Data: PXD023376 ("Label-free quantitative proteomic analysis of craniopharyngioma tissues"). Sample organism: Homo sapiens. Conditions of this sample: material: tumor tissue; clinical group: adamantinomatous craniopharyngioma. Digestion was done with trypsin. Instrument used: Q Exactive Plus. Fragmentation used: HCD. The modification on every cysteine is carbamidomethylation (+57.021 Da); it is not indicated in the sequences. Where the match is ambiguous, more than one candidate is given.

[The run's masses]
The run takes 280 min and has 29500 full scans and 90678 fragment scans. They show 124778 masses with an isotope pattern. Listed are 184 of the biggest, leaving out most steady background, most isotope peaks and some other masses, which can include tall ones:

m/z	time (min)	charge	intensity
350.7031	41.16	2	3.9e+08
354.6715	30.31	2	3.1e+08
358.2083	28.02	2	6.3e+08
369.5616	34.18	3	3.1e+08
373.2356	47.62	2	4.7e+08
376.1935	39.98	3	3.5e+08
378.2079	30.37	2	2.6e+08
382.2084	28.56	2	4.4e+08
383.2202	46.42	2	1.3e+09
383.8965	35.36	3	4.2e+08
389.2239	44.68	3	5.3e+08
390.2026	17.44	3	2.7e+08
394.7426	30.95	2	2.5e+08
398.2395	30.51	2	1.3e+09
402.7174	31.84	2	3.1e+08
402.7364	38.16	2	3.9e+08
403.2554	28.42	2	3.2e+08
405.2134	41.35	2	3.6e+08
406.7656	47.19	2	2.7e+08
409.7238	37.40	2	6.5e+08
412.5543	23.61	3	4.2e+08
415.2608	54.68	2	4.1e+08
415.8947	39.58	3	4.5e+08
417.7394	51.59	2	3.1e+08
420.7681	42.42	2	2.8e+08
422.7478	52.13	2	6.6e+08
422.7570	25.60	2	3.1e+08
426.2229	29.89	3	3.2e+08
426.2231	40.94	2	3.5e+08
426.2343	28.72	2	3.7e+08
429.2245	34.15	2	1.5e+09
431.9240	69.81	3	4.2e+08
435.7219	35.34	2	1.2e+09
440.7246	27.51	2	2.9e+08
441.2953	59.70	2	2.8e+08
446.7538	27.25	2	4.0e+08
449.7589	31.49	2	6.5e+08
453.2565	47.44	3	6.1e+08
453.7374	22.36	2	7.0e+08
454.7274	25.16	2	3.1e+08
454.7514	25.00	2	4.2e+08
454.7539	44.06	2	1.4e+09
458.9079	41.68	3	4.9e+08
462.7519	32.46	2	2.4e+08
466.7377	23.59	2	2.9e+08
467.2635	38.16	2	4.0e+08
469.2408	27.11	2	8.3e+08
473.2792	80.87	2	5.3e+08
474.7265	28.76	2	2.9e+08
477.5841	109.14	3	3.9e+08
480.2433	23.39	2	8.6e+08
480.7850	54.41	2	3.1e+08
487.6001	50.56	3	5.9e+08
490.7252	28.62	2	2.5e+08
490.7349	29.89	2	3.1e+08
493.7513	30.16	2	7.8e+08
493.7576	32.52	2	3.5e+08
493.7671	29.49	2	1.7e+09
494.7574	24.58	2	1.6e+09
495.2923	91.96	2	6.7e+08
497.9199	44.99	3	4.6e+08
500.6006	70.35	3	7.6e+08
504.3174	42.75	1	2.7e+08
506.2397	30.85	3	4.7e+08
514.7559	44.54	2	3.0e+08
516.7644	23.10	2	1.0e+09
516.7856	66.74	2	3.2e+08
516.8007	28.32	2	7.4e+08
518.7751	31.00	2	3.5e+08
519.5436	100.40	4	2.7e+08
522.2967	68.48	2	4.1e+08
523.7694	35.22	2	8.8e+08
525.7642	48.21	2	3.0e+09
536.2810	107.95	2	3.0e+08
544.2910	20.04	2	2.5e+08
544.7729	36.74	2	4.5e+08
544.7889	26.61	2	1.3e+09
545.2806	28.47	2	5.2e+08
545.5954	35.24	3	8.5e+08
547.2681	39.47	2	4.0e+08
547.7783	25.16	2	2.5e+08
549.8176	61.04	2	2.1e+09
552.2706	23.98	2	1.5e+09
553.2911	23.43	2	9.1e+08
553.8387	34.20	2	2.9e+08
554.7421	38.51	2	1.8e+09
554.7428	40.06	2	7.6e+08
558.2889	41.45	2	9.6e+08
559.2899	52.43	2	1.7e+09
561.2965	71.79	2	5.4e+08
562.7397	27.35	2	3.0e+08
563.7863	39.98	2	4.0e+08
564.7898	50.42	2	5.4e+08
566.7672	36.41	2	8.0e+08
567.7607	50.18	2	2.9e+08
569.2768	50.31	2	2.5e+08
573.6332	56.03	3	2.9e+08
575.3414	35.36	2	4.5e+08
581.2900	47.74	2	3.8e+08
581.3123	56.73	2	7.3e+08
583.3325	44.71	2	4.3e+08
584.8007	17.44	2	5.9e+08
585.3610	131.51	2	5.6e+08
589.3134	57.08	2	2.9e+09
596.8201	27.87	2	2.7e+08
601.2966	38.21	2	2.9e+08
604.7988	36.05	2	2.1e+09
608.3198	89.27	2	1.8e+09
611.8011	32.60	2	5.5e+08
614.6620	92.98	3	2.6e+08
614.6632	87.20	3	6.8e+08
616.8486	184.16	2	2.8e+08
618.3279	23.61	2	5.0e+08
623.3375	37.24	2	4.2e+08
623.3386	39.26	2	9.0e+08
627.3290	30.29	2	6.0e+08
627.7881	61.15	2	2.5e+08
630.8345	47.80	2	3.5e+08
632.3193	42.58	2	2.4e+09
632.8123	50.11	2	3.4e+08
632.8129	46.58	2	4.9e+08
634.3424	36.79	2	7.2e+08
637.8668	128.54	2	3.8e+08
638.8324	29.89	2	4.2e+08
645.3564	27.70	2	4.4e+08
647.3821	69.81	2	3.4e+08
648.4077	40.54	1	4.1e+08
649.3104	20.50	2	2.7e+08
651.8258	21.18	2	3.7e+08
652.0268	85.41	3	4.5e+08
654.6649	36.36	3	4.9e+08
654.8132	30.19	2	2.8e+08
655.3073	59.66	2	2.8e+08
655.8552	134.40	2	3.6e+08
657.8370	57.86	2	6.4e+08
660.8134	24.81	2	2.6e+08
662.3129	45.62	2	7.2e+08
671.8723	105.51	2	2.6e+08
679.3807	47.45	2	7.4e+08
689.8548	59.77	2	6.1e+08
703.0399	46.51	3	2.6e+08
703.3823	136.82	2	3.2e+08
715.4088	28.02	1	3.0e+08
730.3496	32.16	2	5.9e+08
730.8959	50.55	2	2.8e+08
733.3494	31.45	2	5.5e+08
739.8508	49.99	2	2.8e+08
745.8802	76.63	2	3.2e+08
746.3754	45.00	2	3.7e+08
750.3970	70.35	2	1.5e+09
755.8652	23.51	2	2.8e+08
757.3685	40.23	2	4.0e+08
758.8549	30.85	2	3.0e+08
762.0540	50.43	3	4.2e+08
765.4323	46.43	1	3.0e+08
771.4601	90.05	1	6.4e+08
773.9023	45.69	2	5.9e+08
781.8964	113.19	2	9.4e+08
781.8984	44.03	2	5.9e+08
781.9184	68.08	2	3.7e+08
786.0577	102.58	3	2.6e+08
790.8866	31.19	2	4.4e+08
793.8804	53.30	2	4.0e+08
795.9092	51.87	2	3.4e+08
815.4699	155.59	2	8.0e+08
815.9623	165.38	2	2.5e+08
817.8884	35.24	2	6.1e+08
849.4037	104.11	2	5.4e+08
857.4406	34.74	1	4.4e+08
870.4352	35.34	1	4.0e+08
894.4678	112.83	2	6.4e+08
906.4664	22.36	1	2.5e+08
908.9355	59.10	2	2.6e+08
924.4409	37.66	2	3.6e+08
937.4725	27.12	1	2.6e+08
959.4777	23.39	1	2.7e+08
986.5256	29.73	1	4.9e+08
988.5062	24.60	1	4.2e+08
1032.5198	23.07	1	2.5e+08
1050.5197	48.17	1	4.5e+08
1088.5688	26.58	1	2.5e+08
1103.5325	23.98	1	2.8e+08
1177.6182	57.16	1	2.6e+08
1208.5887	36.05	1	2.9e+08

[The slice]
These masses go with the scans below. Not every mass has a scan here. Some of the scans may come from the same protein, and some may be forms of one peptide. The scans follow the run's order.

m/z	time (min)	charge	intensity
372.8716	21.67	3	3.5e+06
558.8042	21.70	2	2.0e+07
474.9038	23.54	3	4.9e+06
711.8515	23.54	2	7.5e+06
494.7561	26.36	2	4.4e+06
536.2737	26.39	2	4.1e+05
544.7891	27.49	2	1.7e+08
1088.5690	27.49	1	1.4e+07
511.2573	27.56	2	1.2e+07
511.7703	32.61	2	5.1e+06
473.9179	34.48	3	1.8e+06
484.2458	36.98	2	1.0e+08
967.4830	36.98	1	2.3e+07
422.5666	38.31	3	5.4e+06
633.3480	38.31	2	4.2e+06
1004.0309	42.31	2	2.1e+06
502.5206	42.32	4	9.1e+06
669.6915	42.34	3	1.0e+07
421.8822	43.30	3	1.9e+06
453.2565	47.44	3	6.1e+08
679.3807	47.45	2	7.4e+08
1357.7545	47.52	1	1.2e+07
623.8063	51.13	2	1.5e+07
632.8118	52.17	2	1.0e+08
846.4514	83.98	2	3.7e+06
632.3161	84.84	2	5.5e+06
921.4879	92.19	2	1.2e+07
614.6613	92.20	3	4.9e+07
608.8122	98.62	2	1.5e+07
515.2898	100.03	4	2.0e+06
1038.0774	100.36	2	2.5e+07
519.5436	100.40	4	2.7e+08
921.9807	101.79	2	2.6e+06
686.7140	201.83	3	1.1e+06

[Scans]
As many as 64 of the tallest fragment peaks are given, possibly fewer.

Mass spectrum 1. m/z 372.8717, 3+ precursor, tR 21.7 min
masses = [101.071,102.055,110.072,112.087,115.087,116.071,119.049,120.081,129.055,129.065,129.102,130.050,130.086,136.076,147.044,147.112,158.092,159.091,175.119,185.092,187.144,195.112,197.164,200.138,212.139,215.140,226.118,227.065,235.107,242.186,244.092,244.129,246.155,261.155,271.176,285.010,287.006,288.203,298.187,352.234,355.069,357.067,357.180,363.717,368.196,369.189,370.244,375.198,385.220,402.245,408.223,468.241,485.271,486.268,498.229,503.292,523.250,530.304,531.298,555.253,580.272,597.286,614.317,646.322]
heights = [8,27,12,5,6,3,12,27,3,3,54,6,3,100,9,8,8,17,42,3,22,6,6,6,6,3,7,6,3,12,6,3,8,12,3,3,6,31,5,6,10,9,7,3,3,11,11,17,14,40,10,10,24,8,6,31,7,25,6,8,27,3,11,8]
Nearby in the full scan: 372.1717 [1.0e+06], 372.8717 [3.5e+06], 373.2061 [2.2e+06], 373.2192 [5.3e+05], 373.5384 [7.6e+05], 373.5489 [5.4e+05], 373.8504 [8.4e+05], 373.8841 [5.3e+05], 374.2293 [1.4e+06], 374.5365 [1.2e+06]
Peak assignments: 175.119 = y1; 402.245 = y3; 503.292 = y4; 288.203 = y2; 102.055 = imm E; 485.271 = b4; 385.220 = y3-NH3; 242.186 = b2; 614.317 = b5; 370.244 = b3; 468.241 = b4-NH3; 101.071 = imm Q; 158.092 = y1-NH3; 486.268 = y4-NH3; 357.180 = internal-LQD; 352.234 = b3-H2O; 112.087 = imm R-NH3; 271.176 = y2-NH3; 597.286 = b5-NH3
Call: KLQDETNLR
Conf.: 0.99
Alternatives: none found

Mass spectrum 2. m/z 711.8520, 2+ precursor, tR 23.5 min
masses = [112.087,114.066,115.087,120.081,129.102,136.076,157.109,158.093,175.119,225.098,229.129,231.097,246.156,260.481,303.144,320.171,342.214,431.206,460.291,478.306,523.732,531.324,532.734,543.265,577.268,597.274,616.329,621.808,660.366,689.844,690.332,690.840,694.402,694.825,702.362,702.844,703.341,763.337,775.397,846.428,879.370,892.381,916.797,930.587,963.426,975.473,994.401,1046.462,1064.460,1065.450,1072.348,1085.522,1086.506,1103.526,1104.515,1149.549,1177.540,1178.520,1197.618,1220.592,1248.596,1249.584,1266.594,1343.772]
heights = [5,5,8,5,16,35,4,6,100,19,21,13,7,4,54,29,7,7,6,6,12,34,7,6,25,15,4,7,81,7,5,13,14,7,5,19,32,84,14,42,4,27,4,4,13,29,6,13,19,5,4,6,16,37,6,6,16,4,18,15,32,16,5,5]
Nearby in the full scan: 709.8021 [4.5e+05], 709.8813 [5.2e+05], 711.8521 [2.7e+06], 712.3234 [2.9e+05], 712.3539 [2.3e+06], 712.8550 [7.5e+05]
Peak assignments: 175.119 = y1; 763.337 = b6; 660.366 = y6; 303.144 = b2-NH3; 846.428 = y8; 1103.526 = y10; 136.076 = imm Y; 531.324 = y5; 1248.596 = b11; 703.341 = precursor-NH3²⁺; 320.171 = b2; 975.473 = y9; 892.381 = b7; 577.268 = b4; 229.129 = y2-NH3; 1064.460 = b9; 702.844 = precursor-H2O²⁺; 1086.506 = y10-NH3; 1177.540 = b10; 1220.592 = a11; 775.397 = y7; 1046.462 = b9-H2O; 963.426 = b8; 523.732 = b9-H2O²⁺; 532.734 = b9²⁺; 342.214 = y3-NH3; 431.206 = b3-NH3; 621.808 = y11-NH3²⁺; 246.156 = y2; 158.093 = y1-NH3; 460.291 = y4; 543.265 = y10-H2O²⁺; 1149.549 = a10; 1085.522 = y10-H2O; 112.087 = imm R-NH3; 157.109 = y1-H2O
Call: YRQEADEATLAR
Conf.: 0.99
Alternatives: none found

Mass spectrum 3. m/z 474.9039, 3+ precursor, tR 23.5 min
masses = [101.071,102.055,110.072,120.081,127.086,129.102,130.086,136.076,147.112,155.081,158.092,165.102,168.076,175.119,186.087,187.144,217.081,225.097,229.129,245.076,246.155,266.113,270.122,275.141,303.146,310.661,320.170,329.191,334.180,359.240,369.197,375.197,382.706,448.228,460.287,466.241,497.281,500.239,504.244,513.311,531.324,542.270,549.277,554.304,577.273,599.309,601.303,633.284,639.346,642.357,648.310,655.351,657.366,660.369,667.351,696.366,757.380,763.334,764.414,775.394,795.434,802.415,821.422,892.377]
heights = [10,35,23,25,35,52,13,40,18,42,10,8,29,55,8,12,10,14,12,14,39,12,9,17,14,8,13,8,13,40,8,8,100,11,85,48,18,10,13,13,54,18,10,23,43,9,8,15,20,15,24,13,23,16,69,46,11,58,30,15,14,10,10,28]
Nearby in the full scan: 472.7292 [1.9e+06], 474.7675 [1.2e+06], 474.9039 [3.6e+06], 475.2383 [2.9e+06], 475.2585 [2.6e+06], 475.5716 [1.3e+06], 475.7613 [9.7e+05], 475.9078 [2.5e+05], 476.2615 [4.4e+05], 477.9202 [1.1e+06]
Same neutral mass as scan 2, in a different charge state and at about the same time. Recurring here: scan 2's b6, b7, y1, y2, y4, y5, y6 and y7.
Peak assignments: 460.287 = y4; 763.334 = b6; 175.119 = y1; 531.324 = y5; 577.273 = b4; 359.240 = y3; 136.076 = imm Y; 246.155 = y2; 102.055 = imm E; 892.377 = b7; 648.310 = b5; 660.369 = y6; 775.394 = y7; 642.357 = y6-H2O; 303.146 = b2-NH3; 513.311 = y5-H2O; 320.170 = b2; 229.129 = y2-NH3; 757.380 = y7-H2O; 448.228 = b3; 101.071 = imm Q; 549.277 = a4; 158.092 = y1-NH3
Call: YRQEADEATLAR
Conf.: 0.99
Alternatives: none found

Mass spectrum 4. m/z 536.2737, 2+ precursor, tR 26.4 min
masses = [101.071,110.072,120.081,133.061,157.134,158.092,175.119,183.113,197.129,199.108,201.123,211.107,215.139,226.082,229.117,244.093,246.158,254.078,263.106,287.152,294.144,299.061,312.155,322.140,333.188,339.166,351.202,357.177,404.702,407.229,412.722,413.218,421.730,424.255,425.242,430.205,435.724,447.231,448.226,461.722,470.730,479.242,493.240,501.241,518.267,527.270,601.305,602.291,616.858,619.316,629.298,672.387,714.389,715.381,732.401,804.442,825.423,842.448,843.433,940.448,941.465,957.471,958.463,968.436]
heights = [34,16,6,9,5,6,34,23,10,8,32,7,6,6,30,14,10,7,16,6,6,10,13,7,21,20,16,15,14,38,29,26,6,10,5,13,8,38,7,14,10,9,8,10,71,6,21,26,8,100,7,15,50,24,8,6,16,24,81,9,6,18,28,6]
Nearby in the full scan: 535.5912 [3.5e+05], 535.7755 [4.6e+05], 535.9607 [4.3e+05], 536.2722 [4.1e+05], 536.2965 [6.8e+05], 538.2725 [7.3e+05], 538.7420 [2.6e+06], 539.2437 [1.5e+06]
Peak assignments: 619.316 = y6; 843.433 = y8; 518.267 = y5; 714.389 = y7-H2O; 447.231 = y4; 175.119 = y1; 201.123 = a2; 229.117 = b2; 958.463 = y9; 413.218 = y8-H2O²⁺; 602.291 = y6-NH3; 601.305 = y6-H2O; 333.188 = y3; 825.423 = y8-H2O; 430.205 = y4-NH3; 312.155 = a3; 470.730 = y9-H2O²⁺; 501.241 = y5-NH3; 197.129 = internal-LT-H2O; 246.158 = y2; 940.448 = y9-H2O; 732.401 = y7; 211.107 = b2-H2O; 322.140 = b3-H2O; 158.092 = y1-NH3; 215.139 = internal-LT; 527.270 = precursor-H2O²⁺
Call: LDQ(-nh3)LTANSAR
Conf.: 0.45
Alternatives: none found

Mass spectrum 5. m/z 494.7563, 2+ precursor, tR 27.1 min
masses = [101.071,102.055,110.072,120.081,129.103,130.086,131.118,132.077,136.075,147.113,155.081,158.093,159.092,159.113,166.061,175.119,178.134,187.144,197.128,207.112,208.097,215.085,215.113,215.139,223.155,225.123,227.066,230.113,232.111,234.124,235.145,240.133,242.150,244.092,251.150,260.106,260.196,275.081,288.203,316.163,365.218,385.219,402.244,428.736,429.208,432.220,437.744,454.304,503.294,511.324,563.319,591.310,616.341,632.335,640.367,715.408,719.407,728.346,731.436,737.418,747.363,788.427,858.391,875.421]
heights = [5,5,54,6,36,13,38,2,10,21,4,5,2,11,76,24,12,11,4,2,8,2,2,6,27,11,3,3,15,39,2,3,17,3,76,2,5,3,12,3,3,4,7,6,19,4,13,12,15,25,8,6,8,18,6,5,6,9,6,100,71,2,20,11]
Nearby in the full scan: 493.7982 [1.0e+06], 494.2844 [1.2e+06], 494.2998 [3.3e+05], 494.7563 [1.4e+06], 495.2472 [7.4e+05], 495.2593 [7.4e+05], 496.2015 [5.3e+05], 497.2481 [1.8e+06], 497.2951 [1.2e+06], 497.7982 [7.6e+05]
Relative to scan 1, the neutral mass is about 128.10 Da lighter. The peaks in common include that scan's y1, y2, y3 and y4. Shifted by that mass: that scan's b3 to 242.150 (b2 here).
Peak assignments: 747.363 = y6; 175.119 = y1; 858.391 = y7-NH3; 429.208 = y7-H2O²⁺; 632.335 = y5; 242.150 = b2; 503.294 = y4; 288.203 = y2; 225.123 = b2-NH3; 875.421 = y7; 402.244 = y3; 101.071 = imm Q; 102.055 = imm E; 158.093 = y1-NH3; 385.219 = y3-NH3
Call: LQDETNLR
Conf.: 0.99
Alternatives: none found
Probable second peptide in the scan: IHPEGPPLK/2 at m/z 494.28, with 147.113 = y1; 251.150 = b2; 260.196 = y2; 454.304 = y4; 511.324 = y5; 640.367 = y6; 737.418 = y7

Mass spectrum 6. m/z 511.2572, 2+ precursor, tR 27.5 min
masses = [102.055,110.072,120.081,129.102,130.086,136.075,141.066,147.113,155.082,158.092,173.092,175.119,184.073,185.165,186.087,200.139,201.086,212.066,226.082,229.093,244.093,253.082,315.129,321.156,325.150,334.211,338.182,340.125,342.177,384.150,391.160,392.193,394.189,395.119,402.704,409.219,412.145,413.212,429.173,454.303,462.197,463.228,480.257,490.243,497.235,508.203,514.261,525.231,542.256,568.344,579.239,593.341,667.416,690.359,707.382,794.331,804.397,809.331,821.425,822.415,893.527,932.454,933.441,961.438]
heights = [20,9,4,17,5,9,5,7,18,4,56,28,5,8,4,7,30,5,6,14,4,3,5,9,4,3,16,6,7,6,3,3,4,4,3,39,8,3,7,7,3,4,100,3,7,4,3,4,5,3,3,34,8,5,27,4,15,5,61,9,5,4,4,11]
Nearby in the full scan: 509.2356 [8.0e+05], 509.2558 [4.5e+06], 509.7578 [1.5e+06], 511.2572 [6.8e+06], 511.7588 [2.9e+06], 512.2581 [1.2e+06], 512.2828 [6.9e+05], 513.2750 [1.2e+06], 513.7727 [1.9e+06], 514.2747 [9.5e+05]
Peak assignments: 480.257 = y4; 821.425 = y7; 173.092 = a2; 409.219 = y3; 593.341 = y5; 201.086 = b2; 175.119 = y1; 707.382 = y6; 102.055 = imm E; 338.182 = y2; 804.397 = y7-NH3; 229.093 = internal-NN; 321.156 = y2-NH3; 136.075 = imm Y; 412.145 = b4-NH3; 342.177 = internal-NNL; 429.173 = b4; 226.082 = internal-EN-H2O; 315.129 = b3; 690.359 = y6-NH3; 542.256 = b5; 463.228 = y4-NH3; 158.092 = y1-NH3; 933.441 = y8-NH3; 244.093 = internal-EN; 932.454 = y8-H2O; 525.231 = b5-NH3; 392.193 = y3-NH3; 402.704 = y7-NH3²⁺; 413.212 = internal-NNLA; 514.261 = a5
Call: AENNLAAYR
Conf.: 0.99
Alternatives: none found

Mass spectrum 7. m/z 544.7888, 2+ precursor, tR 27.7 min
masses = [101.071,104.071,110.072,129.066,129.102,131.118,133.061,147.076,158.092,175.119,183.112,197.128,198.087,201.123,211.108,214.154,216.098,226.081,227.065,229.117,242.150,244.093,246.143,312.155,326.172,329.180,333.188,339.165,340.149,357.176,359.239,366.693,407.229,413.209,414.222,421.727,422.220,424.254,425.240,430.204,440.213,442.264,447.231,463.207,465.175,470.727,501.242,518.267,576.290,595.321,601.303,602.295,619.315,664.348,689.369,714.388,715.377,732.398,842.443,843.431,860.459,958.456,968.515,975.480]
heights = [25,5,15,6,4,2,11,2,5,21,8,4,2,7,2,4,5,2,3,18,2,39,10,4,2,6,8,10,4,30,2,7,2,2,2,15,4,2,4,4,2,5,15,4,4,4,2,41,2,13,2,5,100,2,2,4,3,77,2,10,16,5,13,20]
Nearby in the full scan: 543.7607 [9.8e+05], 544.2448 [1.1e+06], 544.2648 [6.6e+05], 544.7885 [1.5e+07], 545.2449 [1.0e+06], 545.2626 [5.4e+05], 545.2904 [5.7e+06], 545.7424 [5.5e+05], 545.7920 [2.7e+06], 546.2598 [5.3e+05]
Peak assignments: 619.315 = y6; 732.398 = y7; 518.267 = y5; 244.093 = internal-DQ; 357.176 = b3; 101.071 = imm Q; 175.119 = y1; 975.480 = y9; 229.117 = b2; 860.459 = y8; 421.727 = y8-H2O²⁺; 447.231 = y4; 339.165 = b3-H2O; 333.188 = y3; 201.123 = a2; 329.180 = a3; 158.092 = y1-NH3; 958.456 = y9-NH3; 216.098 = internal-DQ-CO; 430.204 = y4-NH3; 714.388 = y7-H2O; 422.220 = y8-NH3²⁺; 340.149 = b3-NH3; 214.154 = internal-QL-CO; 715.377 = y7-NH3; 601.303 = y6-H2O; 501.242 = y5-NH3; 842.443 = y8-H2O; 242.150 = internal-QL; 211.108 = b2-H2O
Call: LDQLTANSAR
Conf.: 0.99
Alternatives: none found

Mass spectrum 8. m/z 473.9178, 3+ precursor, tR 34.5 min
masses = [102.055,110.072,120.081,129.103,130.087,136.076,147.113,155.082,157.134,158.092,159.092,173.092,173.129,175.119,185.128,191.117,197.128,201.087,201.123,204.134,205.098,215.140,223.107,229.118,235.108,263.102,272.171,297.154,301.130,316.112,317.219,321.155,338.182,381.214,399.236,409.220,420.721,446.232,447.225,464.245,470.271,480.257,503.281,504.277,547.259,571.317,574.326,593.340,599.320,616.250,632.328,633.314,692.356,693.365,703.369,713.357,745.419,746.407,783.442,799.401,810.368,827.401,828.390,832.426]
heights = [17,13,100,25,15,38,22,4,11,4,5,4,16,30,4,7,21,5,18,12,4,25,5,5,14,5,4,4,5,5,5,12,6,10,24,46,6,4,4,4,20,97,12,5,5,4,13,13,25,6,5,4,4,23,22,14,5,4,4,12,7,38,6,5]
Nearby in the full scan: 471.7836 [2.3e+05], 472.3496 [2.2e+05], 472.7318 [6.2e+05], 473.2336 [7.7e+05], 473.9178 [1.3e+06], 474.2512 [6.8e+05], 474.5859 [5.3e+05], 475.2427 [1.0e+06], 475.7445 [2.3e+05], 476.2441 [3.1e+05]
Compared with scan 6, the neutral mass is about 398.23 Da heavier. Shared peaks include scan 6's y1, y2, y3, y4 and y5. Shifted by that mass: that scan's b2 to 599.320 (b5 here), b3 to 713.357 (b6 here), b4 to 827.401 (b7 here).
Peak assignments: 480.257 = y4; 409.220 = y3; 827.401 = b7; 136.076 = imm Y; 175.119 = y1; 599.320 = b5; 399.236 = b3; 470.271 = b4; 102.055 = imm E; 713.357 = b6; 235.108 = internal-AY; 593.340 = y5; 799.401 = a7; 321.155 = y2-NH3; 157.134 = internal-LA-CO; 191.117 = b3-H2O²⁺; 810.368 = b7-NH3; 338.182 = y2; 201.087 = internal-EA; 158.092 = y1-NH3; 173.092 = internal-EA-CO; 185.128 = internal-LA; 571.317 = a5
Call: RLEAENNLAAYR
Conf.: 0.99
Alternatives: none found

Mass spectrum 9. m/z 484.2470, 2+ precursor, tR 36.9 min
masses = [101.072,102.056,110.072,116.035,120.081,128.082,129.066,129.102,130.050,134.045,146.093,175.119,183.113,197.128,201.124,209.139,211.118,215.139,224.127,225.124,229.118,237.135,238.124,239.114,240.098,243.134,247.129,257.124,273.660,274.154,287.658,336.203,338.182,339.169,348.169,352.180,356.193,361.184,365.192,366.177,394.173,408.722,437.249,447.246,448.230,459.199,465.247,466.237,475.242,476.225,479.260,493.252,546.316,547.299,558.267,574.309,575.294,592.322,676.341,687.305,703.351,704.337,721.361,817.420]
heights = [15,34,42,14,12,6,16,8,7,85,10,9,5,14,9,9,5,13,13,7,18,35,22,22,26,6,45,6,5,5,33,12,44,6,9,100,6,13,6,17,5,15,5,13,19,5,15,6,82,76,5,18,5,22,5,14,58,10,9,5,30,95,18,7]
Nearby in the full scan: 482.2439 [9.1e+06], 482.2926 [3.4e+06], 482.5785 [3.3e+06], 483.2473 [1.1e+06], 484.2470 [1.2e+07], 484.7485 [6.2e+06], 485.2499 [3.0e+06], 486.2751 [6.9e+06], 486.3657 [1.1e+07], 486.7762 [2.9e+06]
Peak assignments: 352.180 = b6-H2O²⁺; 704.337 = b6-NH3; 134.045 = y1; 475.242 = y4; 476.225 = b4-NH3; 575.294 = b5-NH3; 247.129 = y2; 338.182 = b3-H2O; 110.072 = imm H; 237.135 = internal-VH; 102.056 = imm E; 287.658 = b5-H2O²⁺; 703.351 = b6-H2O; 240.098 = b2-NH3; 238.124 = b4-H2O²⁺; 239.114 = b2-H2O; 229.118 = y2-H2O; 493.252 = b4; 721.361 = b6; 366.177 = internal-HVE; 101.072 = a1; 465.247 = internal-VHVE; 408.722 = b7-H2O²⁺; 574.309 = b5-H2O; 116.035 = y1-H2O; 361.184 = b6²⁺; 215.139 = internal-EL-CO; 336.203 = internal-VHV; 592.322 = b5; 348.169 = internal-HVE-H2O; 209.139 = internal-VH-CO; 225.124 = internal-EL-H2O; 817.420 = b7-NH3; 365.192 = internal-QVH; 243.134 = internal-EL; 257.124 = b2; 356.193 = b3; 339.169 = b3-NH3; 479.260 = internal-HVEL
Call: QQVHVELD
Conf.: 0.99
Alternatives: none found

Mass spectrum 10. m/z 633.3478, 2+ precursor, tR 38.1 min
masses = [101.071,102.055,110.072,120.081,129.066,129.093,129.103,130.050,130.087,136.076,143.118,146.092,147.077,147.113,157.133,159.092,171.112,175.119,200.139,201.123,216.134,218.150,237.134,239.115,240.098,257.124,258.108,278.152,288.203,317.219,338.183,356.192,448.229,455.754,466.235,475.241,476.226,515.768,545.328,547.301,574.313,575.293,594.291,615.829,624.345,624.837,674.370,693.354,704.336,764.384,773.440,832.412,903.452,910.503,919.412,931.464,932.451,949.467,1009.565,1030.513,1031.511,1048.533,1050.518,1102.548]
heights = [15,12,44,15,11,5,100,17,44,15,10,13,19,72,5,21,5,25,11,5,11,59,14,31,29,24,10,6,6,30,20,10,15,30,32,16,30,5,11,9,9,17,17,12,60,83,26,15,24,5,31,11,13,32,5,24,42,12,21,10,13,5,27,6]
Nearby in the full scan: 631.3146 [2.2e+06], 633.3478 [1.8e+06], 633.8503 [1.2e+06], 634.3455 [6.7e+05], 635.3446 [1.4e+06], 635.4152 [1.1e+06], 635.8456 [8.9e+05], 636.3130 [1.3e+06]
Relative to scan 9, this peptide measures about 298.20 Da heavier. Recurring here: scan 9's b2 and b3. Moved by the same mass: scan 9's y2 to 545.328 (y5 here), y4 to 773.440 (y7 here).
Peak assignments: 129.103 = y1-H2O; 624.837 = precursor-NH3²⁺; 147.113 = y1; 624.345 = precursor-H2O²⁺; 218.150 = y2; 110.072 = imm H; 130.087 = y1-NH3; 932.451 = b8-NH3; 466.235 = b8-H2O²⁺; 910.503 = y8; 239.115 = b2-H2O; 773.440 = y7; 476.226 = b4-NH3; 455.754 = y8²⁺; 317.219 = y3; 240.098 = b2-NH3; 674.370 = y6; 931.464 = b8-H2O; 704.336 = b6-NH3; 257.124 = b2; 1009.565 = y9; 338.183 = b3-H2O; 575.293 = b5-NH3; 475.241 = b8²⁺; 101.071 = a1; 237.134 = internal-VH; 1031.511 = b9-NH3; 949.467 = b8; 102.055 = imm E; 200.139 = y2-H2O; 545.328 = y5; 356.192 = b3; 143.118 = internal-VA-CO; 574.313 = b5-H2O; 1102.548 = b10-NH3; 515.768 = b9-H2O²⁺; 1048.533 = b9; 201.123 = y2-NH3; 171.112 = internal-VA
Call: QQVHVELDVAK
Conf.: 0.99
Alternatives: none found

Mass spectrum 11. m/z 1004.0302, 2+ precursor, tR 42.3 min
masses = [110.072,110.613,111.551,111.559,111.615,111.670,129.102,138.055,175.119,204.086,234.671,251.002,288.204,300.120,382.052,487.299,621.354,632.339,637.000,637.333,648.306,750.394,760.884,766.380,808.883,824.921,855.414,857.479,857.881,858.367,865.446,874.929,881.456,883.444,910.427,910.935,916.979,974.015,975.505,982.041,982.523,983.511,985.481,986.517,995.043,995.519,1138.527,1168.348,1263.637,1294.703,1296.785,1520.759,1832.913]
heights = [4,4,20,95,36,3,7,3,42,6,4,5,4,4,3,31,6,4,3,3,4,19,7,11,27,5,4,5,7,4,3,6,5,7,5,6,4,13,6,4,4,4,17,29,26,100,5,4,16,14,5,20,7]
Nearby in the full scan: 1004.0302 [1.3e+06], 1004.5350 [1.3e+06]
Peak assignments: 995.519 = precursor-NH3²⁺; 175.119 = y1; 487.299 = y4; 986.517 = y8; 995.043 = precursor-H2O²⁺; 1520.759 = b12; 750.394 = y12²⁺; 766.380 = b6; 760.884 = b12²⁺; 883.444 = y14²⁺; 874.929 = y14-NH3²⁺; 621.354 = y10²⁺; 857.479 = y7; 824.921 = b13²⁺; 881.456 = b14²⁺; 916.979 = b15²⁺; 632.339 = b10²⁺; 110.072 = imm H; 637.333 = b5; 865.446 = b7
Call: KIHEEEVRELQEQLAR
Conf.: 0.99
Alternatives: none found

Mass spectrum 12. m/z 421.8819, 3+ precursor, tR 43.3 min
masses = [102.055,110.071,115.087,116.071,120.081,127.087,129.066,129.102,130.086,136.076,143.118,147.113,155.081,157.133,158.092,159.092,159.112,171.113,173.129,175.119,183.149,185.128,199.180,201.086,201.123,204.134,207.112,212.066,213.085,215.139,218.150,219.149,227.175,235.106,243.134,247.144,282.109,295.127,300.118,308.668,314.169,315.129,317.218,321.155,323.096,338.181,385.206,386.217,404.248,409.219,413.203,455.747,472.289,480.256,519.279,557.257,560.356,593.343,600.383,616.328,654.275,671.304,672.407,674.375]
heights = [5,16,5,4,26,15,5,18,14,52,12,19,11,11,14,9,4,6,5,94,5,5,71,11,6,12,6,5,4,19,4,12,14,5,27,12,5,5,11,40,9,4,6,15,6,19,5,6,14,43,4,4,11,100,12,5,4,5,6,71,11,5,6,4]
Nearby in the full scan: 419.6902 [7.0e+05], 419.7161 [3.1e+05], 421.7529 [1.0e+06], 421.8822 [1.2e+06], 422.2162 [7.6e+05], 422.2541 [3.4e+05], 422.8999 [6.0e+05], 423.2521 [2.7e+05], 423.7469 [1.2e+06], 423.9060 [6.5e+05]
Compared with scan 8, the neutral mass is about 156.11 Da lighter. Shared peaks include scan 8's y1, y2, y3, y4 and y5. Shifted by that mass: scan 8's b3 to 243.134 (b2 here), b4 to 314.169 (b3 here), b6 to 557.257 (b5 here), b7 to 671.304 (b6 here).
Peak assignments: 480.256 = y4; 175.119 = y1; 136.076 = imm Y; 409.219 = y3; 243.134 = b2; 215.139 = a2; 338.181 = y2; 321.155 = y2-NH3; 158.092 = y1-NH3; 201.086 = internal-EA; 654.275 = b6-NH3; 157.133 = internal-LA-CO; 314.169 = b3; 207.112 = internal-AY-CO; 102.055 = imm E; 235.106 = internal-AY; 593.343 = y5; 557.257 = b5; 671.304 = b6; 185.128 = internal-LA; 315.129 = internal-AEN
Call: LEAENNLAAYR
Conf.: 0.99
Alternatives: none found
Probable second peptide in the scan: LIPDSIGK/2 at m/z 421.75, with 147.113 = y1; 204.134 = y2; 227.175 = b2; 317.218 = y3; 404.248 = y4; 519.279 = y5; 616.328 = y6

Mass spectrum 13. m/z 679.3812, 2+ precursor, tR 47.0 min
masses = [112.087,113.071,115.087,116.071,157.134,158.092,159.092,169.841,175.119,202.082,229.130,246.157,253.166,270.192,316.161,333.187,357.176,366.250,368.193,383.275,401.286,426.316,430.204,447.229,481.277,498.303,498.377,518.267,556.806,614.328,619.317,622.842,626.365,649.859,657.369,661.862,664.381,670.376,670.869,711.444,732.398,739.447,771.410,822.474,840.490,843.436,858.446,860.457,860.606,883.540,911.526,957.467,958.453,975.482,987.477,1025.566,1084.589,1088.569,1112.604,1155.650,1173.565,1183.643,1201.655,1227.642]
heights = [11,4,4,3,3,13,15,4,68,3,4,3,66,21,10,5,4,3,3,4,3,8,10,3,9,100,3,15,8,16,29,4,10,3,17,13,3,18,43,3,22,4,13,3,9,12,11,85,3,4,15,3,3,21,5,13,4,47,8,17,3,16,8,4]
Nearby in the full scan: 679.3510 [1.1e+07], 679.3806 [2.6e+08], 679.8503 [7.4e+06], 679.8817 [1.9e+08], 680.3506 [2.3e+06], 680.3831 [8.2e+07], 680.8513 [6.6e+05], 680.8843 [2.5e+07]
Relative to scan 7, this peptide measures about 269.18 Da heavier. Recurring here: scan 7's y1, y3, y4, y5, y6, y7, y8 and y9. Moved by the same mass: that scan's b2 to 498.303 (b4 here), b3 to 626.365 (b5 here).
Peak assignments: 498.303 = b4; 860.457 = y8; 175.119 = y1; 253.166 = b2-NH3; 1088.569 = y10; 670.869 = precursor-NH3²⁺; 619.317 = y6; 732.398 = y7; 975.482 = y9; 270.192 = b2; 670.376 = precursor-H2O²⁺; 1155.650 = a11; 614.328 = y11-NH3²⁺; 1183.643 = b11; 518.267 = y5; 911.526 = b8; 158.092 = y1-NH3; 1025.566 = b9; 843.436 = y8-NH3; 112.087 = imm R-NH3; 626.365 = b5; 430.204 = y4-NH3; 316.161 = y3-NH3; 840.490 = b7; 481.277 = b4-NH3; 556.806 = b10²⁺; 1112.604 = b10; 333.187 = y3; 1227.642 = y11-NH3; 229.130 = y2-NH3; 357.176 = internal-LDQ; 739.447 = b6; 383.275 = b3; 622.842 = y11²⁺; 883.540 = a8; 957.467 = y9-H2O; 958.453 = y9-NH3; 246.157 = y2; 447.229 = y4; 366.250 = b3-NH3; 202.082 = internal-NS
Call: LRLDQLTANSAR
Conf.: 0.99
Alternatives: none found

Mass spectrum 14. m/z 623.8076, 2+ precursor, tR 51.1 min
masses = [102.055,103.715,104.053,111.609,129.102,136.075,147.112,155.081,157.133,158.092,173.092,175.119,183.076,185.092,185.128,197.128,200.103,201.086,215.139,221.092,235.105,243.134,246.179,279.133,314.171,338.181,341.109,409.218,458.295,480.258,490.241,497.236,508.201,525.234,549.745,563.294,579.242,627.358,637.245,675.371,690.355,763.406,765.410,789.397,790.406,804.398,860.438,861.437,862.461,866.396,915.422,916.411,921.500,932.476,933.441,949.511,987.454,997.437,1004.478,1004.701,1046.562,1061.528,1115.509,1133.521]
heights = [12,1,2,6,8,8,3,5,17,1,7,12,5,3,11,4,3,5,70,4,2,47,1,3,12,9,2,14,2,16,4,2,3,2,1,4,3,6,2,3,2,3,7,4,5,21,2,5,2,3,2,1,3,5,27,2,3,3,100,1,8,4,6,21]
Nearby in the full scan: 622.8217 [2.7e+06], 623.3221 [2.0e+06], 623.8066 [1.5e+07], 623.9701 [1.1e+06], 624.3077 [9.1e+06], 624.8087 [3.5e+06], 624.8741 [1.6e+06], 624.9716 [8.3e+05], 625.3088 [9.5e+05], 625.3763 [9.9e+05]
Against scan 12, this peptide measures about 17.02 Da lighter. Recurring here: scan 12's b2, b3, y1, y2, y3 and y4.
Peak assignments: 1004.478 = y9; 215.139 = a2; 243.134 = b2; 933.441 = y8; 804.398 = y7; 1133.521 = y10; 157.133 = internal-LA-CO; 480.258 = y4; 409.218 = y3; 102.055 = imm E; 175.119 = y1; 314.171 = b3; 185.128 = internal-LA; 338.181 = y2; 136.075 = imm Y; 173.092 = internal-EA-CO; 1115.509 = y10-H2O; 183.076 = internal-EA-H2O; 201.086 = internal-EA; 987.454 = y9-NH3; 341.109 = internal-ENN(-nh3); 690.355 = y6; 637.245 = b6-NH3; 915.422 = y8-H2O; 158.092 = y1-NH3; 916.411 = y8-NH3
Call: LEAENN(-nh3)LAAYR
Conf.: 0.50
Alternatives: LEAEN(-nh3)NLAAYR (0.25)
Same sequence; the site is what is uncertain.

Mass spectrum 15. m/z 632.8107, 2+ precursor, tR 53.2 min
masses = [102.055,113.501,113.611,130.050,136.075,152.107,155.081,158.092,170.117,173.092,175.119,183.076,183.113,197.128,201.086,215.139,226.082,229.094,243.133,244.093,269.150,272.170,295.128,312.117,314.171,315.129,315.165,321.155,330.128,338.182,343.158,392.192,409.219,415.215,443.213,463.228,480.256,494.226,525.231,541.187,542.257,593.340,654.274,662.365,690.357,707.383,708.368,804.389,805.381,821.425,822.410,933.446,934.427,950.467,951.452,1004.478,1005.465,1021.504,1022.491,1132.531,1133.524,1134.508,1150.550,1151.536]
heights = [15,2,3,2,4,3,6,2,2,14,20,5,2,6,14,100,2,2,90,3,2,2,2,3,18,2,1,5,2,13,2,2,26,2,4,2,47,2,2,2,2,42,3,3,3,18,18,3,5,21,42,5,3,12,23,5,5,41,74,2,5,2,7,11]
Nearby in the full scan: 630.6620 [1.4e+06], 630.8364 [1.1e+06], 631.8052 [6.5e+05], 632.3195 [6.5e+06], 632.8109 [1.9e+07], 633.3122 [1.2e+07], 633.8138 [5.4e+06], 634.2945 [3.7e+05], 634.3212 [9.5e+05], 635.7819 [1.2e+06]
Against scan 12, the neutral mass is about 0.98 Da heavier. Shared peaks include that scan's b2, b3, y1, y2, y3, y4 and y5.
Peak assignments: 215.139 = a2; 243.133 = b2; 1022.491 = y9; 480.256 = y4; 593.340 = y5; 822.410 = y7; 409.219 = y3; 951.452 = y8; 175.119 = y1; 708.368 = y6; 314.171 = b3; 102.055 = imm E; 173.092 = internal-EA-CO; 201.086 = internal-EA; 338.182 = y2; 1151.536 = y10; 1133.524 = y10-H2O; 805.381 = y7-NH3; 933.446 = y8-H2O; 321.155 = y2-NH3; 183.076 = internal-EA-H2O; 1004.478 = y9-H2O; 1005.465 = y9-NH3; 136.075 = imm Y; 443.213 = b4; 244.093 = internal-EN; 654.274 = b6-H2O; 312.117 = internal-EAE-H2O; 934.427 = y8-NH3; 330.128 = internal-EAE; 463.228 = y4-NH3; 315.129 = internal-AEN; 1134.508 = y10-NH3; 415.215 = a4; 392.192 = y3-NH3; 226.082 = internal-EN-H2O; 158.092 = y1-NH3; 343.158 = internal-NN(deam)L
Call: LEAENN(deam)LAAYR
Conf.: 0.55
Alternatives: LEAEN(deam)NLAAYR (0.40)
Same sequence; the site is what is uncertain.

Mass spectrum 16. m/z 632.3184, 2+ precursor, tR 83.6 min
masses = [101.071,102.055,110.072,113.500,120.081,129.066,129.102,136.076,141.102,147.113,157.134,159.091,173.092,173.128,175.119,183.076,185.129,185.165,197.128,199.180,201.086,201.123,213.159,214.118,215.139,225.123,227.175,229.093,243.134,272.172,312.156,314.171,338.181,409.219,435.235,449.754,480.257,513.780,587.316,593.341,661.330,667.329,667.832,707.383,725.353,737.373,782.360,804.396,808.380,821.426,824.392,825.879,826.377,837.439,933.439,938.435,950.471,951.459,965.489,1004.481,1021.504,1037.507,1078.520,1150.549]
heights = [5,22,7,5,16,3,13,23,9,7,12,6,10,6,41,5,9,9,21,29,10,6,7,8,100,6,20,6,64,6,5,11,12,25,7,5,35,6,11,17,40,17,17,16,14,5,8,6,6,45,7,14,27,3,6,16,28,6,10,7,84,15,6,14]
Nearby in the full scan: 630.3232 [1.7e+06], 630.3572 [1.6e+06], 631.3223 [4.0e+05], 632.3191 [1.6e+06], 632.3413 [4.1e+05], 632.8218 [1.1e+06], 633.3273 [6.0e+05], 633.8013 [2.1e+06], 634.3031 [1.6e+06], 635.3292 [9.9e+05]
The same neutral mass as scan 12, in a different charge state, but 40 min later. The peaks in common include that scan's b2, b3, y1, y2, y3, y4 and y5.
Peak assignments: 215.139 = a2; 1021.504 = y9; 243.134 = b2; 821.426 = y7; 175.119 = y1; 480.257 = y4; 950.471 = y8; 409.219 = y3; 136.076 = imm Y; 102.055 = imm E; 593.341 = y5; 707.383 = y6; 1150.549 = y10; 338.181 = y2; 157.134 = internal-LA-CO; 314.171 = b3; 201.086 = internal-EA; 173.092 = internal-EA-CO; 185.129 = internal-LA; 1004.481 = y9-NH3; 804.396 = y7-NH3; 229.093 = internal-NN; 225.123 = b2-H2O; 933.439 = y8-NH3; 183.076 = internal-EA-H2O
Call: LEAENNLAAYR
Conf.: 0.99
Alternatives: none found

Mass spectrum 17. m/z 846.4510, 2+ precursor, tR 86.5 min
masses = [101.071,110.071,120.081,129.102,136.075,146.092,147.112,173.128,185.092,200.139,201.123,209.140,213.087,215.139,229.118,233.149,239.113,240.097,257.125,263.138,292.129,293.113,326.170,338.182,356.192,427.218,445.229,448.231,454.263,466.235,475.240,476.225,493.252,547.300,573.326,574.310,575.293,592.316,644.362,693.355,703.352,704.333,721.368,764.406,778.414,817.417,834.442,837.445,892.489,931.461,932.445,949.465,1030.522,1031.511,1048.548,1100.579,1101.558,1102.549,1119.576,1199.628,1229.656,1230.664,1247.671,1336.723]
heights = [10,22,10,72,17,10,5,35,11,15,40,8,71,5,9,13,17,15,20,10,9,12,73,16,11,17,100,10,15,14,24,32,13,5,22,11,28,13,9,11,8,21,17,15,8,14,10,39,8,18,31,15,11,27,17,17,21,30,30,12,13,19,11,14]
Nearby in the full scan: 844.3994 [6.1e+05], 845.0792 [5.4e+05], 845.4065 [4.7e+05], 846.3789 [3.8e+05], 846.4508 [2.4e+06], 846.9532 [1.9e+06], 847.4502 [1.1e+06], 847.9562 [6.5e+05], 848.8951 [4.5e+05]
Against scan 10, the neutral mass is about 426.21 Da heavier. The peaks in common include scan 10's b2, b3, b8, b8²⁺ and b9. Moved by the same mass: that scan's y1 to 573.326 (y5 here), y2 to 644.362 (y6 here), y6 to 1100.579 (y10 here), y8 to 1336.723 (y12 here).
Peak assignments: 445.229 = y4; 326.170 = internal-PDL; 213.087 = internal-PD; 201.123 = internal-VE-CO; 837.445 = precursor-H2O²⁺; 476.225 = b4-NH3; 932.445 = b8-NH3; 1102.549 = b10-NH3; 1119.576 = b10; 575.293 = b5-NH3; 1031.511 = b9-NH3; 475.240 = b8²⁺; 573.326 = y5; 110.071 = imm H; 704.333 = b6-NH3; 1101.558 = b10-H2O; 257.125 = b2; 1230.664 = b11-H2O+i; 931.461 = b8-H2O; 1100.579 = y10; 427.218 = y4-H2O; 1048.548 = b9; 239.113 = b2-H2O; 721.368 = b6; 338.182 = b3-H2O; 240.097 = b2-NH3; 200.139 = internal-AK; 454.263 = internal-KPDL; 949.465 = b8; 1336.723 = y12; 466.235 = b8-H2O²⁺; 817.417 = b7-NH3; 1229.656 = b11-H2O; 493.252 = b4; 233.149 = y2; 592.316 = b5; 574.310 = b5-H2O; 356.192 = b3; 1247.671 = b11; 1030.522 = b9-H2O; 185.092 = internal-PD-CO; 834.442 = b7; 101.071 = a1; 644.362 = y6; 229.118 = internal-VE; 703.352 = b6-H2O; 778.414 = b14-NH3²⁺; 215.139 = y2-H2O
Call: QQVHVELDVAKPDLT
Conf.: 0.99
Alternatives: none found

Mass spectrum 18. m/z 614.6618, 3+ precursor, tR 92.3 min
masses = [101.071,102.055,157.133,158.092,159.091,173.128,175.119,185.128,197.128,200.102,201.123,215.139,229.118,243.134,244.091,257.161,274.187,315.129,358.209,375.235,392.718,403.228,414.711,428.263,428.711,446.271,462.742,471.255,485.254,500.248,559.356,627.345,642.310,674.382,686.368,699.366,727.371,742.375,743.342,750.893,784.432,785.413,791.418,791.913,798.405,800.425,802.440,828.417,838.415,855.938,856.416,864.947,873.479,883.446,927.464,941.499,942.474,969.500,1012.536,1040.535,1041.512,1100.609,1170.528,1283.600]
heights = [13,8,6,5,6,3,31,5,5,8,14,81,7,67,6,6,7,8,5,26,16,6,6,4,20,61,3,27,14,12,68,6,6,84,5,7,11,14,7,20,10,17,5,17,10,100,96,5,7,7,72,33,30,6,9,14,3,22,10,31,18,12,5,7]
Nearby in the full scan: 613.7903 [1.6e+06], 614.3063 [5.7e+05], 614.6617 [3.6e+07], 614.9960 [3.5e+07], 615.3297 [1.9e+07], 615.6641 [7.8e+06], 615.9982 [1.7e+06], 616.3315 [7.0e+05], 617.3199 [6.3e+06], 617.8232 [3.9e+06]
Peak assignments: 800.425 = y14²⁺; 802.440 = y7; 674.382 = y6; 215.139 = a2; 856.416 = b7; 559.356 = y5; 243.134 = b2; 446.271 = y4; 864.947 = y15²⁺; 175.119 = y1; 1040.535 = b9; 873.479 = y8; 375.235 = y3; 969.500 = b8; 750.893 = y13²⁺; 428.711 = b7²⁺; 791.913 = y14-NH3²⁺; 785.413 = y7-NH3; 392.718 = y7-H2O²⁺; 201.123 = internal-TV; 742.375 = b6; 941.499 = a8; 485.254 = b8²⁺; 101.071 = imm Q; 1100.609 = y10; 500.248 = internal-VERD; 1012.536 = a9; 784.432 = y7-H2O; 102.055 = imm E; 315.129 = internal-AQD; 200.102 = internal-AQ; 855.938 = y15-H2O²⁺; 274.187 = y2; 229.118 = internal-EV; 244.091 = internal-QD; 157.133 = internal-LA-CO; 257.161 = y2-NH3; 642.310 = b11²⁺; 627.345 = b5; 686.368 = y12²⁺; 185.128 = internal-LA; 791.418 = y14-H2O²⁺; 828.417 = a7; 158.092 = y1-NH3; 358.209 = y3-NH3; 428.263 = y4-H2O; 173.128 = internal-TV-CO
Call: LEVERDNLAQDLATVR
Conf.: 0.99
Alternatives: none found

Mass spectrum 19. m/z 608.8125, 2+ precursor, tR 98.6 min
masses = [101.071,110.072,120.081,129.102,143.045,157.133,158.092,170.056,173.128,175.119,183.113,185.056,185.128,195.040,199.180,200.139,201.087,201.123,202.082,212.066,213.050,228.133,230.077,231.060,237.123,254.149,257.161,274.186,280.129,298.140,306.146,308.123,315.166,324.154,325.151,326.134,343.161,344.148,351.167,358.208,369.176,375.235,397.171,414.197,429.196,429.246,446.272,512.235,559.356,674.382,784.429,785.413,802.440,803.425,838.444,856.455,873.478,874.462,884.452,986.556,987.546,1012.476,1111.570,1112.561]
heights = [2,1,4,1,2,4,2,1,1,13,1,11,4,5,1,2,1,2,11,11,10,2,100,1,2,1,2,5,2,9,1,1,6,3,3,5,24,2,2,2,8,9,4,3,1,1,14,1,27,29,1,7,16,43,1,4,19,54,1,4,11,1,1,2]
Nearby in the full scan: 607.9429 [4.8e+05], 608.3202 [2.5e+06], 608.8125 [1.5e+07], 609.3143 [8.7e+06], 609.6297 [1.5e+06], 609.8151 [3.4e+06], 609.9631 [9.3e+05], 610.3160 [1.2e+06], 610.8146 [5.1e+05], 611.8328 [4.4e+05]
Against scan 18, the neutral mass is about 625.35 Da lighter. The peaks in common include that scan's y1, y2, y3, y4, y5 and y6.
Peak assignments: 230.077 = b2; 874.462 = y8; 803.425 = y7; 674.382 = y6; 559.356 = y5; 343.161 = b3; 446.272 = y4; 175.119 = y1; 987.546 = y9; 202.082 = a2; 212.066 = b2-H2O; 213.050 = b2-NH3; 375.235 = y3; 785.413 = y7-H2O; 315.166 = a3; 326.134 = b3-NH3; 274.186 = y2; 397.171 = b4-NH3; 185.128 = internal-LA; 856.455 = y8-H2O; 157.133 = internal-LA-CO; 414.197 = b4; 325.151 = b3-H2O; 201.123 = internal-TV; 200.139 = internal-NL-CO; 228.133 = internal-NL; 158.092 = y1-NH3; 358.208 = y3-NH3; 257.161 = y2-NH3; 183.113 = internal-TV-H2O; 173.128 = internal-TV-CO; 201.087 = internal-AQ(deam); 429.246 = y4-NH3; 429.196 = internal-LAQ(deam)D
Call: DNLAQ(deam)DLATVR
Conf.: 0.95
Alternatives: none found

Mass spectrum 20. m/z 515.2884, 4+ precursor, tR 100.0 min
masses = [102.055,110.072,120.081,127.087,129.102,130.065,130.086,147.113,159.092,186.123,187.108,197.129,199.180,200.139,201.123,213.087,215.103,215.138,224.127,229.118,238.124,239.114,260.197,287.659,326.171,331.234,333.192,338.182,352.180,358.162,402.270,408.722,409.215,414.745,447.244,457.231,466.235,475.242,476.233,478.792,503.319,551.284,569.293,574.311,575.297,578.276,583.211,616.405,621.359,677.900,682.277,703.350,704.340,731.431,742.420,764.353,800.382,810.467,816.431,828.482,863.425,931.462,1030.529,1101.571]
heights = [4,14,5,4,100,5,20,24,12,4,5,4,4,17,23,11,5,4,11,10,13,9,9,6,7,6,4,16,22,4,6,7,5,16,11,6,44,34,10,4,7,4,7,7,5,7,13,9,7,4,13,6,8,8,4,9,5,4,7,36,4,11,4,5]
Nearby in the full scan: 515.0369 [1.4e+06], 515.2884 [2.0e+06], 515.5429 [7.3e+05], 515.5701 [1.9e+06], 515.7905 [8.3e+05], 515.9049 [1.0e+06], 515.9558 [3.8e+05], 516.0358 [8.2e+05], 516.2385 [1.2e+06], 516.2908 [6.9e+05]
Peak assignments: 129.102 = y1-H2O; 828.482 = y8; 147.113 = y1; 130.086 = y1-NH3; 414.745 = y8²⁺; 110.072 = imm H; 260.197 = y2; 616.405 = y6; 704.340 = b6; 731.431 = y7; 503.319 = y5; 569.293 = internal-PDLTAA; 326.171 = internal-PDL; 621.359 = y12²⁺; 331.234 = y3; 402.270 = y4; 457.231 = internal-VELD; 575.297 = b5; 409.215 = b7²⁺; 478.792 = y9²⁺; 810.467 = y8-H2O; 742.420 = y14²⁺; 102.055 = imm E; 358.162 = internal-ELD; 677.900 = y13²⁺
Call: (pyro)-QQVHVELDVAKPDLTAALK
Conf.: 0.99
Alternatives: none found
Probable second peptide in the scan: HGTDDGVVWMNWK/3 at m/z 515.57, with 333.192 = y2; 578.276 = y4; 583.211 = b6; 682.277 = b7; 764.353 = y5; 863.425 = y6

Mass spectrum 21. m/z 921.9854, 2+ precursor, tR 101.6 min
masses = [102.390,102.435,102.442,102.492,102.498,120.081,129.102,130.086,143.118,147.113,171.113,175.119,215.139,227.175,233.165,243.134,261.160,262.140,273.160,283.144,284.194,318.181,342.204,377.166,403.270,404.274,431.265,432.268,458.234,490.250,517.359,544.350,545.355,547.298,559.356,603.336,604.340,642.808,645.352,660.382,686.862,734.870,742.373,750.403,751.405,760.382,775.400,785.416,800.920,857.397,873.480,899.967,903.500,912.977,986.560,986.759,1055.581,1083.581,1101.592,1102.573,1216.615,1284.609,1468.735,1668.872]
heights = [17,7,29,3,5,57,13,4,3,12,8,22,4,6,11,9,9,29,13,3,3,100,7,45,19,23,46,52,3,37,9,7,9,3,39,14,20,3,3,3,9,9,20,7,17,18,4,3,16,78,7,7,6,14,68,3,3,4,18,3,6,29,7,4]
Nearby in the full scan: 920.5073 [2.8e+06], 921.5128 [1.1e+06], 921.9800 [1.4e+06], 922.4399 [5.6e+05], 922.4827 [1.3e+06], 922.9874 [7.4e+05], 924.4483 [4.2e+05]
Compared with scan 18, this peptide measures about 0.99 Da heavier. Recurring here: scan 18's b2, b6, y1, y5 and y8. Moved by the same mass, divided by the ion's charge: scan 18's b7 to 857.397, b11²⁺ to 642.808, y10 to 1101.592, y12²⁺ to 686.862, y14²⁺ to 800.920.
Peak assignments: 857.397 = b7; 986.560 = y9; 559.356 = y5; 1284.609 = b11; 175.119 = y1; 742.373 = b6; 1101.592 = y10; 800.920 = y14²⁺; 912.977 = precursor-H2O²⁺; 686.862 = y12²⁺; 243.134 = b2; 734.870 = b13²⁺; 873.480 = y8; 1468.735 = b13; 342.204 = b3; 1216.615 = y11; 215.139 = a2; 1083.581 = y10-H2O; 785.416 = y7-NH3; 642.808 = b11²⁺
Call: LEVERDN(deam)LAQDLATVR
Conf.: 0.99
Alternatives: none found

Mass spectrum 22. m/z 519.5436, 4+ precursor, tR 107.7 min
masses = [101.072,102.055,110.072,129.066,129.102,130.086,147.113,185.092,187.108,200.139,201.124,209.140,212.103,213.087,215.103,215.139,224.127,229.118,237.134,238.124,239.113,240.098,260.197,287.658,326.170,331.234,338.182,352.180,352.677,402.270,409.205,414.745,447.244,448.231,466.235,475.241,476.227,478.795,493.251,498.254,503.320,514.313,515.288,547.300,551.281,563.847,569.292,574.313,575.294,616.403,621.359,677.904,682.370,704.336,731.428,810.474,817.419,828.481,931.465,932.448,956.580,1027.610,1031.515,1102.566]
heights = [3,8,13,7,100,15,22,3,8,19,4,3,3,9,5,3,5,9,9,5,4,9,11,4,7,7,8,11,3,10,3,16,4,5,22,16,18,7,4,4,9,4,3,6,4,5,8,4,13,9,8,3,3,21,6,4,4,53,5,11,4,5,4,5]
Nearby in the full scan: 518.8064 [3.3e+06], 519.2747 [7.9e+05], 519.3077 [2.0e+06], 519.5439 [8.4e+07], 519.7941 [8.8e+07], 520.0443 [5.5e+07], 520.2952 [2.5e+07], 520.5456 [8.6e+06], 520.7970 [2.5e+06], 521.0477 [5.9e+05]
Against scan 20, this peptide measures about 17.02 Da heavier. Recurring here: scan 20's y5, y6, y7, y8, y8²⁺, y9²⁺, y12²⁺ and y13²⁺.
Peak assignments: 129.102 = y1-H2O; 828.481 = y8; 466.235 = b8-H2O²⁺; 147.113 = y1; 704.336 = b6-NH3; 200.139 = internal-AK; 476.227 = b4-NH3; 475.241 = b8²⁺; 414.745 = y8²⁺; 130.086 = y1-NH3; 575.294 = b5-NH3; 110.072 = imm H; 932.448 = b8-NH3; 352.180 = b6-H2O²⁺; 260.197 = y2; 402.270 = y4; 616.403 = y6; 237.134 = internal-VH; 229.118 = internal-VE; 503.320 = y5; 240.098 = b2-NH3; 213.087 = internal-PD; 569.292 = internal-PDLTAA; 621.359 = y12²⁺; 102.055 = imm E; 187.108 = internal-DV-CO; 338.182 = b3-H2O; 331.234 = y3; 326.170 = internal-PDL; 478.795 = y9²⁺; 731.428 = y7; 563.847 = y11²⁺; 1102.566 = b10-NH3; 215.103 = internal-DV; 1027.610 = y10; 931.465 = b8-H2O; 238.124 = b4-H2O²⁺; 493.251 = b4; 817.419 = b7-NH3; 551.281 = b10-H2O²⁺; 810.474 = y8-H2O; 239.113 = b2-H2O; 201.124 = internal-VE-CO; 574.313 = b5-H2O; 498.254 = internal-PDLTA; 514.313 = y10²⁺; 287.658 = b5-H2O²⁺; 1031.515 = b9-NH3; 956.580 = y9; 515.288 = precursor-NH3⁴⁺; 677.904 = y13²⁺; 209.140 = internal-VH-CO; 101.072 = a1; 352.677 = b6-NH3²⁺; 185.092 = internal-PD-CO; 215.139 = internal-LT
Call: QQVHVELDVAKPDLTAALK
Conf.: 0.99
Alternatives: none found

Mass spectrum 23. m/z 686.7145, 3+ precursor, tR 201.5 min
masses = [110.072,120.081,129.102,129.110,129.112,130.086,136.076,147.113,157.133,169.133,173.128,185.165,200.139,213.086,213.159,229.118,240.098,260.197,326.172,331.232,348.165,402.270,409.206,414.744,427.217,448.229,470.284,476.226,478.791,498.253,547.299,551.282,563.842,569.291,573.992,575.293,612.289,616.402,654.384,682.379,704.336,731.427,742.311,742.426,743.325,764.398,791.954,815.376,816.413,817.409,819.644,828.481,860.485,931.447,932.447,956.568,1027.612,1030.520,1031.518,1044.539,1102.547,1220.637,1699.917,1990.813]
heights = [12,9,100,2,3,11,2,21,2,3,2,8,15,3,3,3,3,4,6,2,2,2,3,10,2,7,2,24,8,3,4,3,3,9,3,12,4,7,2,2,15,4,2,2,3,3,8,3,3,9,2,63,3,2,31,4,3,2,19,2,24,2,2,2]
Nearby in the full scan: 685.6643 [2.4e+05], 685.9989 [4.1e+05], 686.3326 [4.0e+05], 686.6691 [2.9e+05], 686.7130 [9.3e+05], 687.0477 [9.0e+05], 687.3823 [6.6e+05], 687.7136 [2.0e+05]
The same neutral mass as scan 20, at another charge, but 101 min later. The peaks in common include that scan's y3, y4, y6, y7, y8, y8²⁺, y9²⁺ and y14²⁺.
Peak assignments: 129.102 = y1-H2O; 828.481 = y8; 932.447 = b8; 1102.547 = b10; 476.226 = b4; 147.113 = y1; 1031.518 = b9; 200.139 = internal-AK; 704.336 = b6; 575.293 = b5; 110.072 = imm H; 130.086 = y1-NH3; 414.744 = y8²⁺; 817.409 = b7; 569.291 = internal-PDLTAA; 478.791 = y9²⁺; 791.954 = y15²⁺; 448.229 = a4; 616.402 = y6; 326.172 = internal-PDL; 731.427 = y7; 260.197 = y2; 547.299 = a5; 956.568 = y9; 573.992 = y16³⁺; 860.485 = y16²⁺; 1027.612 = y10; 240.098 = b2; 229.118 = internal-VE; 563.842 = y11²⁺; 498.253 = internal-PDLTA; 213.086 = internal-PD; 742.426 = y14²⁺; 331.232 = y3; 427.217 = internal-PDLT; 402.270 = y4; 470.284 = y9-NH3²⁺
Call: (pyro)-QQVHVELDVAKPDLTAALK
Conf.: 0.99
Alternatives: none found

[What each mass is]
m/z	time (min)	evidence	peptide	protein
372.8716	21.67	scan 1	KLQDETNLR	GFAP
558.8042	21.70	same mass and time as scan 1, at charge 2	KLQDETNLR	GFAP
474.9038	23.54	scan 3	YRQEADEATLAR	GFAP
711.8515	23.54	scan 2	YRQEADEATLAR	GFAP
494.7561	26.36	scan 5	LQDETNLR	GFAP
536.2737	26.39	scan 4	LDQ(-nh3)LTANSAR (only a guess)	GFAP, if the peptide is right
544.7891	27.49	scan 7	LDQLTANSAR	GFAP
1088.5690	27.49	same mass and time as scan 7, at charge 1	LDQLTANSAR	GFAP
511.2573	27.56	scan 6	AENNLAAYR	GFAP
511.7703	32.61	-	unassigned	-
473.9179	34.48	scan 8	RLEAENNLAAYR	GFAP
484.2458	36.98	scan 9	QQVHVELD	GFAP
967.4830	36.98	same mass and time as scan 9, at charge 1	QQVHVELD	GFAP
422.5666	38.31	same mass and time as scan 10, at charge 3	QQVHVELDVAK	GFAP
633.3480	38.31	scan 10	QQVHVELDVAK	GFAP
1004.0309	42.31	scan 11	KIHEEEVRELQEQLAR	GFAP
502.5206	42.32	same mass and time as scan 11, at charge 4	KIHEEEVRELQEQLAR	GFAP
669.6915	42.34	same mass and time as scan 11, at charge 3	KIHEEEVRELQEQLAR	GFAP
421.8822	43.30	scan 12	LEAENNLAAYR	GFAP
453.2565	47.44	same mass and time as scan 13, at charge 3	LRLDQLTANSAR	GFAP
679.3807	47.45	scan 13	LRLDQLTANSAR	GFAP
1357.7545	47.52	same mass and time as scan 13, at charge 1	LRLDQLTANSAR	GFAP
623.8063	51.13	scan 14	LEAENN(-nh3)LAAYR (uncertain)	GFAP, if the peptide is right
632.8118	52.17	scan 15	LEAENN(deam)LAAYR (site uncertain)	GFAP
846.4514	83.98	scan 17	QQVHVELDVAKPDLT	GFAP
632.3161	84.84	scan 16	LEAENNLAAYR	GFAP
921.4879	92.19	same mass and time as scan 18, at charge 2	LEVERDNLAQDLATVR	GFAP
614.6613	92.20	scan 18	LEVERDNLAQDLATVR	GFAP
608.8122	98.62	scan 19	DNLAQ(deam)DLATVR	GFAP
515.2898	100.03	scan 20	(pyro)-QQVHVELDVAKPDLTAALK	GFAP
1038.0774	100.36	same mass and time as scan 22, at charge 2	QQVHVELDVAKPDLTAALK	GFAP
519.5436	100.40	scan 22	QQVHVELDVAKPDLTAALK	GFAP
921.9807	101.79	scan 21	LEVERDN(deam)LAQDLATVR	GFAP
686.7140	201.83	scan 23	(pyro)-QQVHVELDVAKPDLTAALK	GFAP

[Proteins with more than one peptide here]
- Scans 1, 2, 3, 5, 6, 7, 8, 9, 10, 11, 12, 13, 15, 16, 17, 18, 19, 20, 21, 22 and 23: 15 peptides of Glial fibrillary acidic protein (GFAP, P14136). These scans cover residues 125-152, 154-183 and 202-236 of its 432 residues. Scans 4 and 14 may belong here too.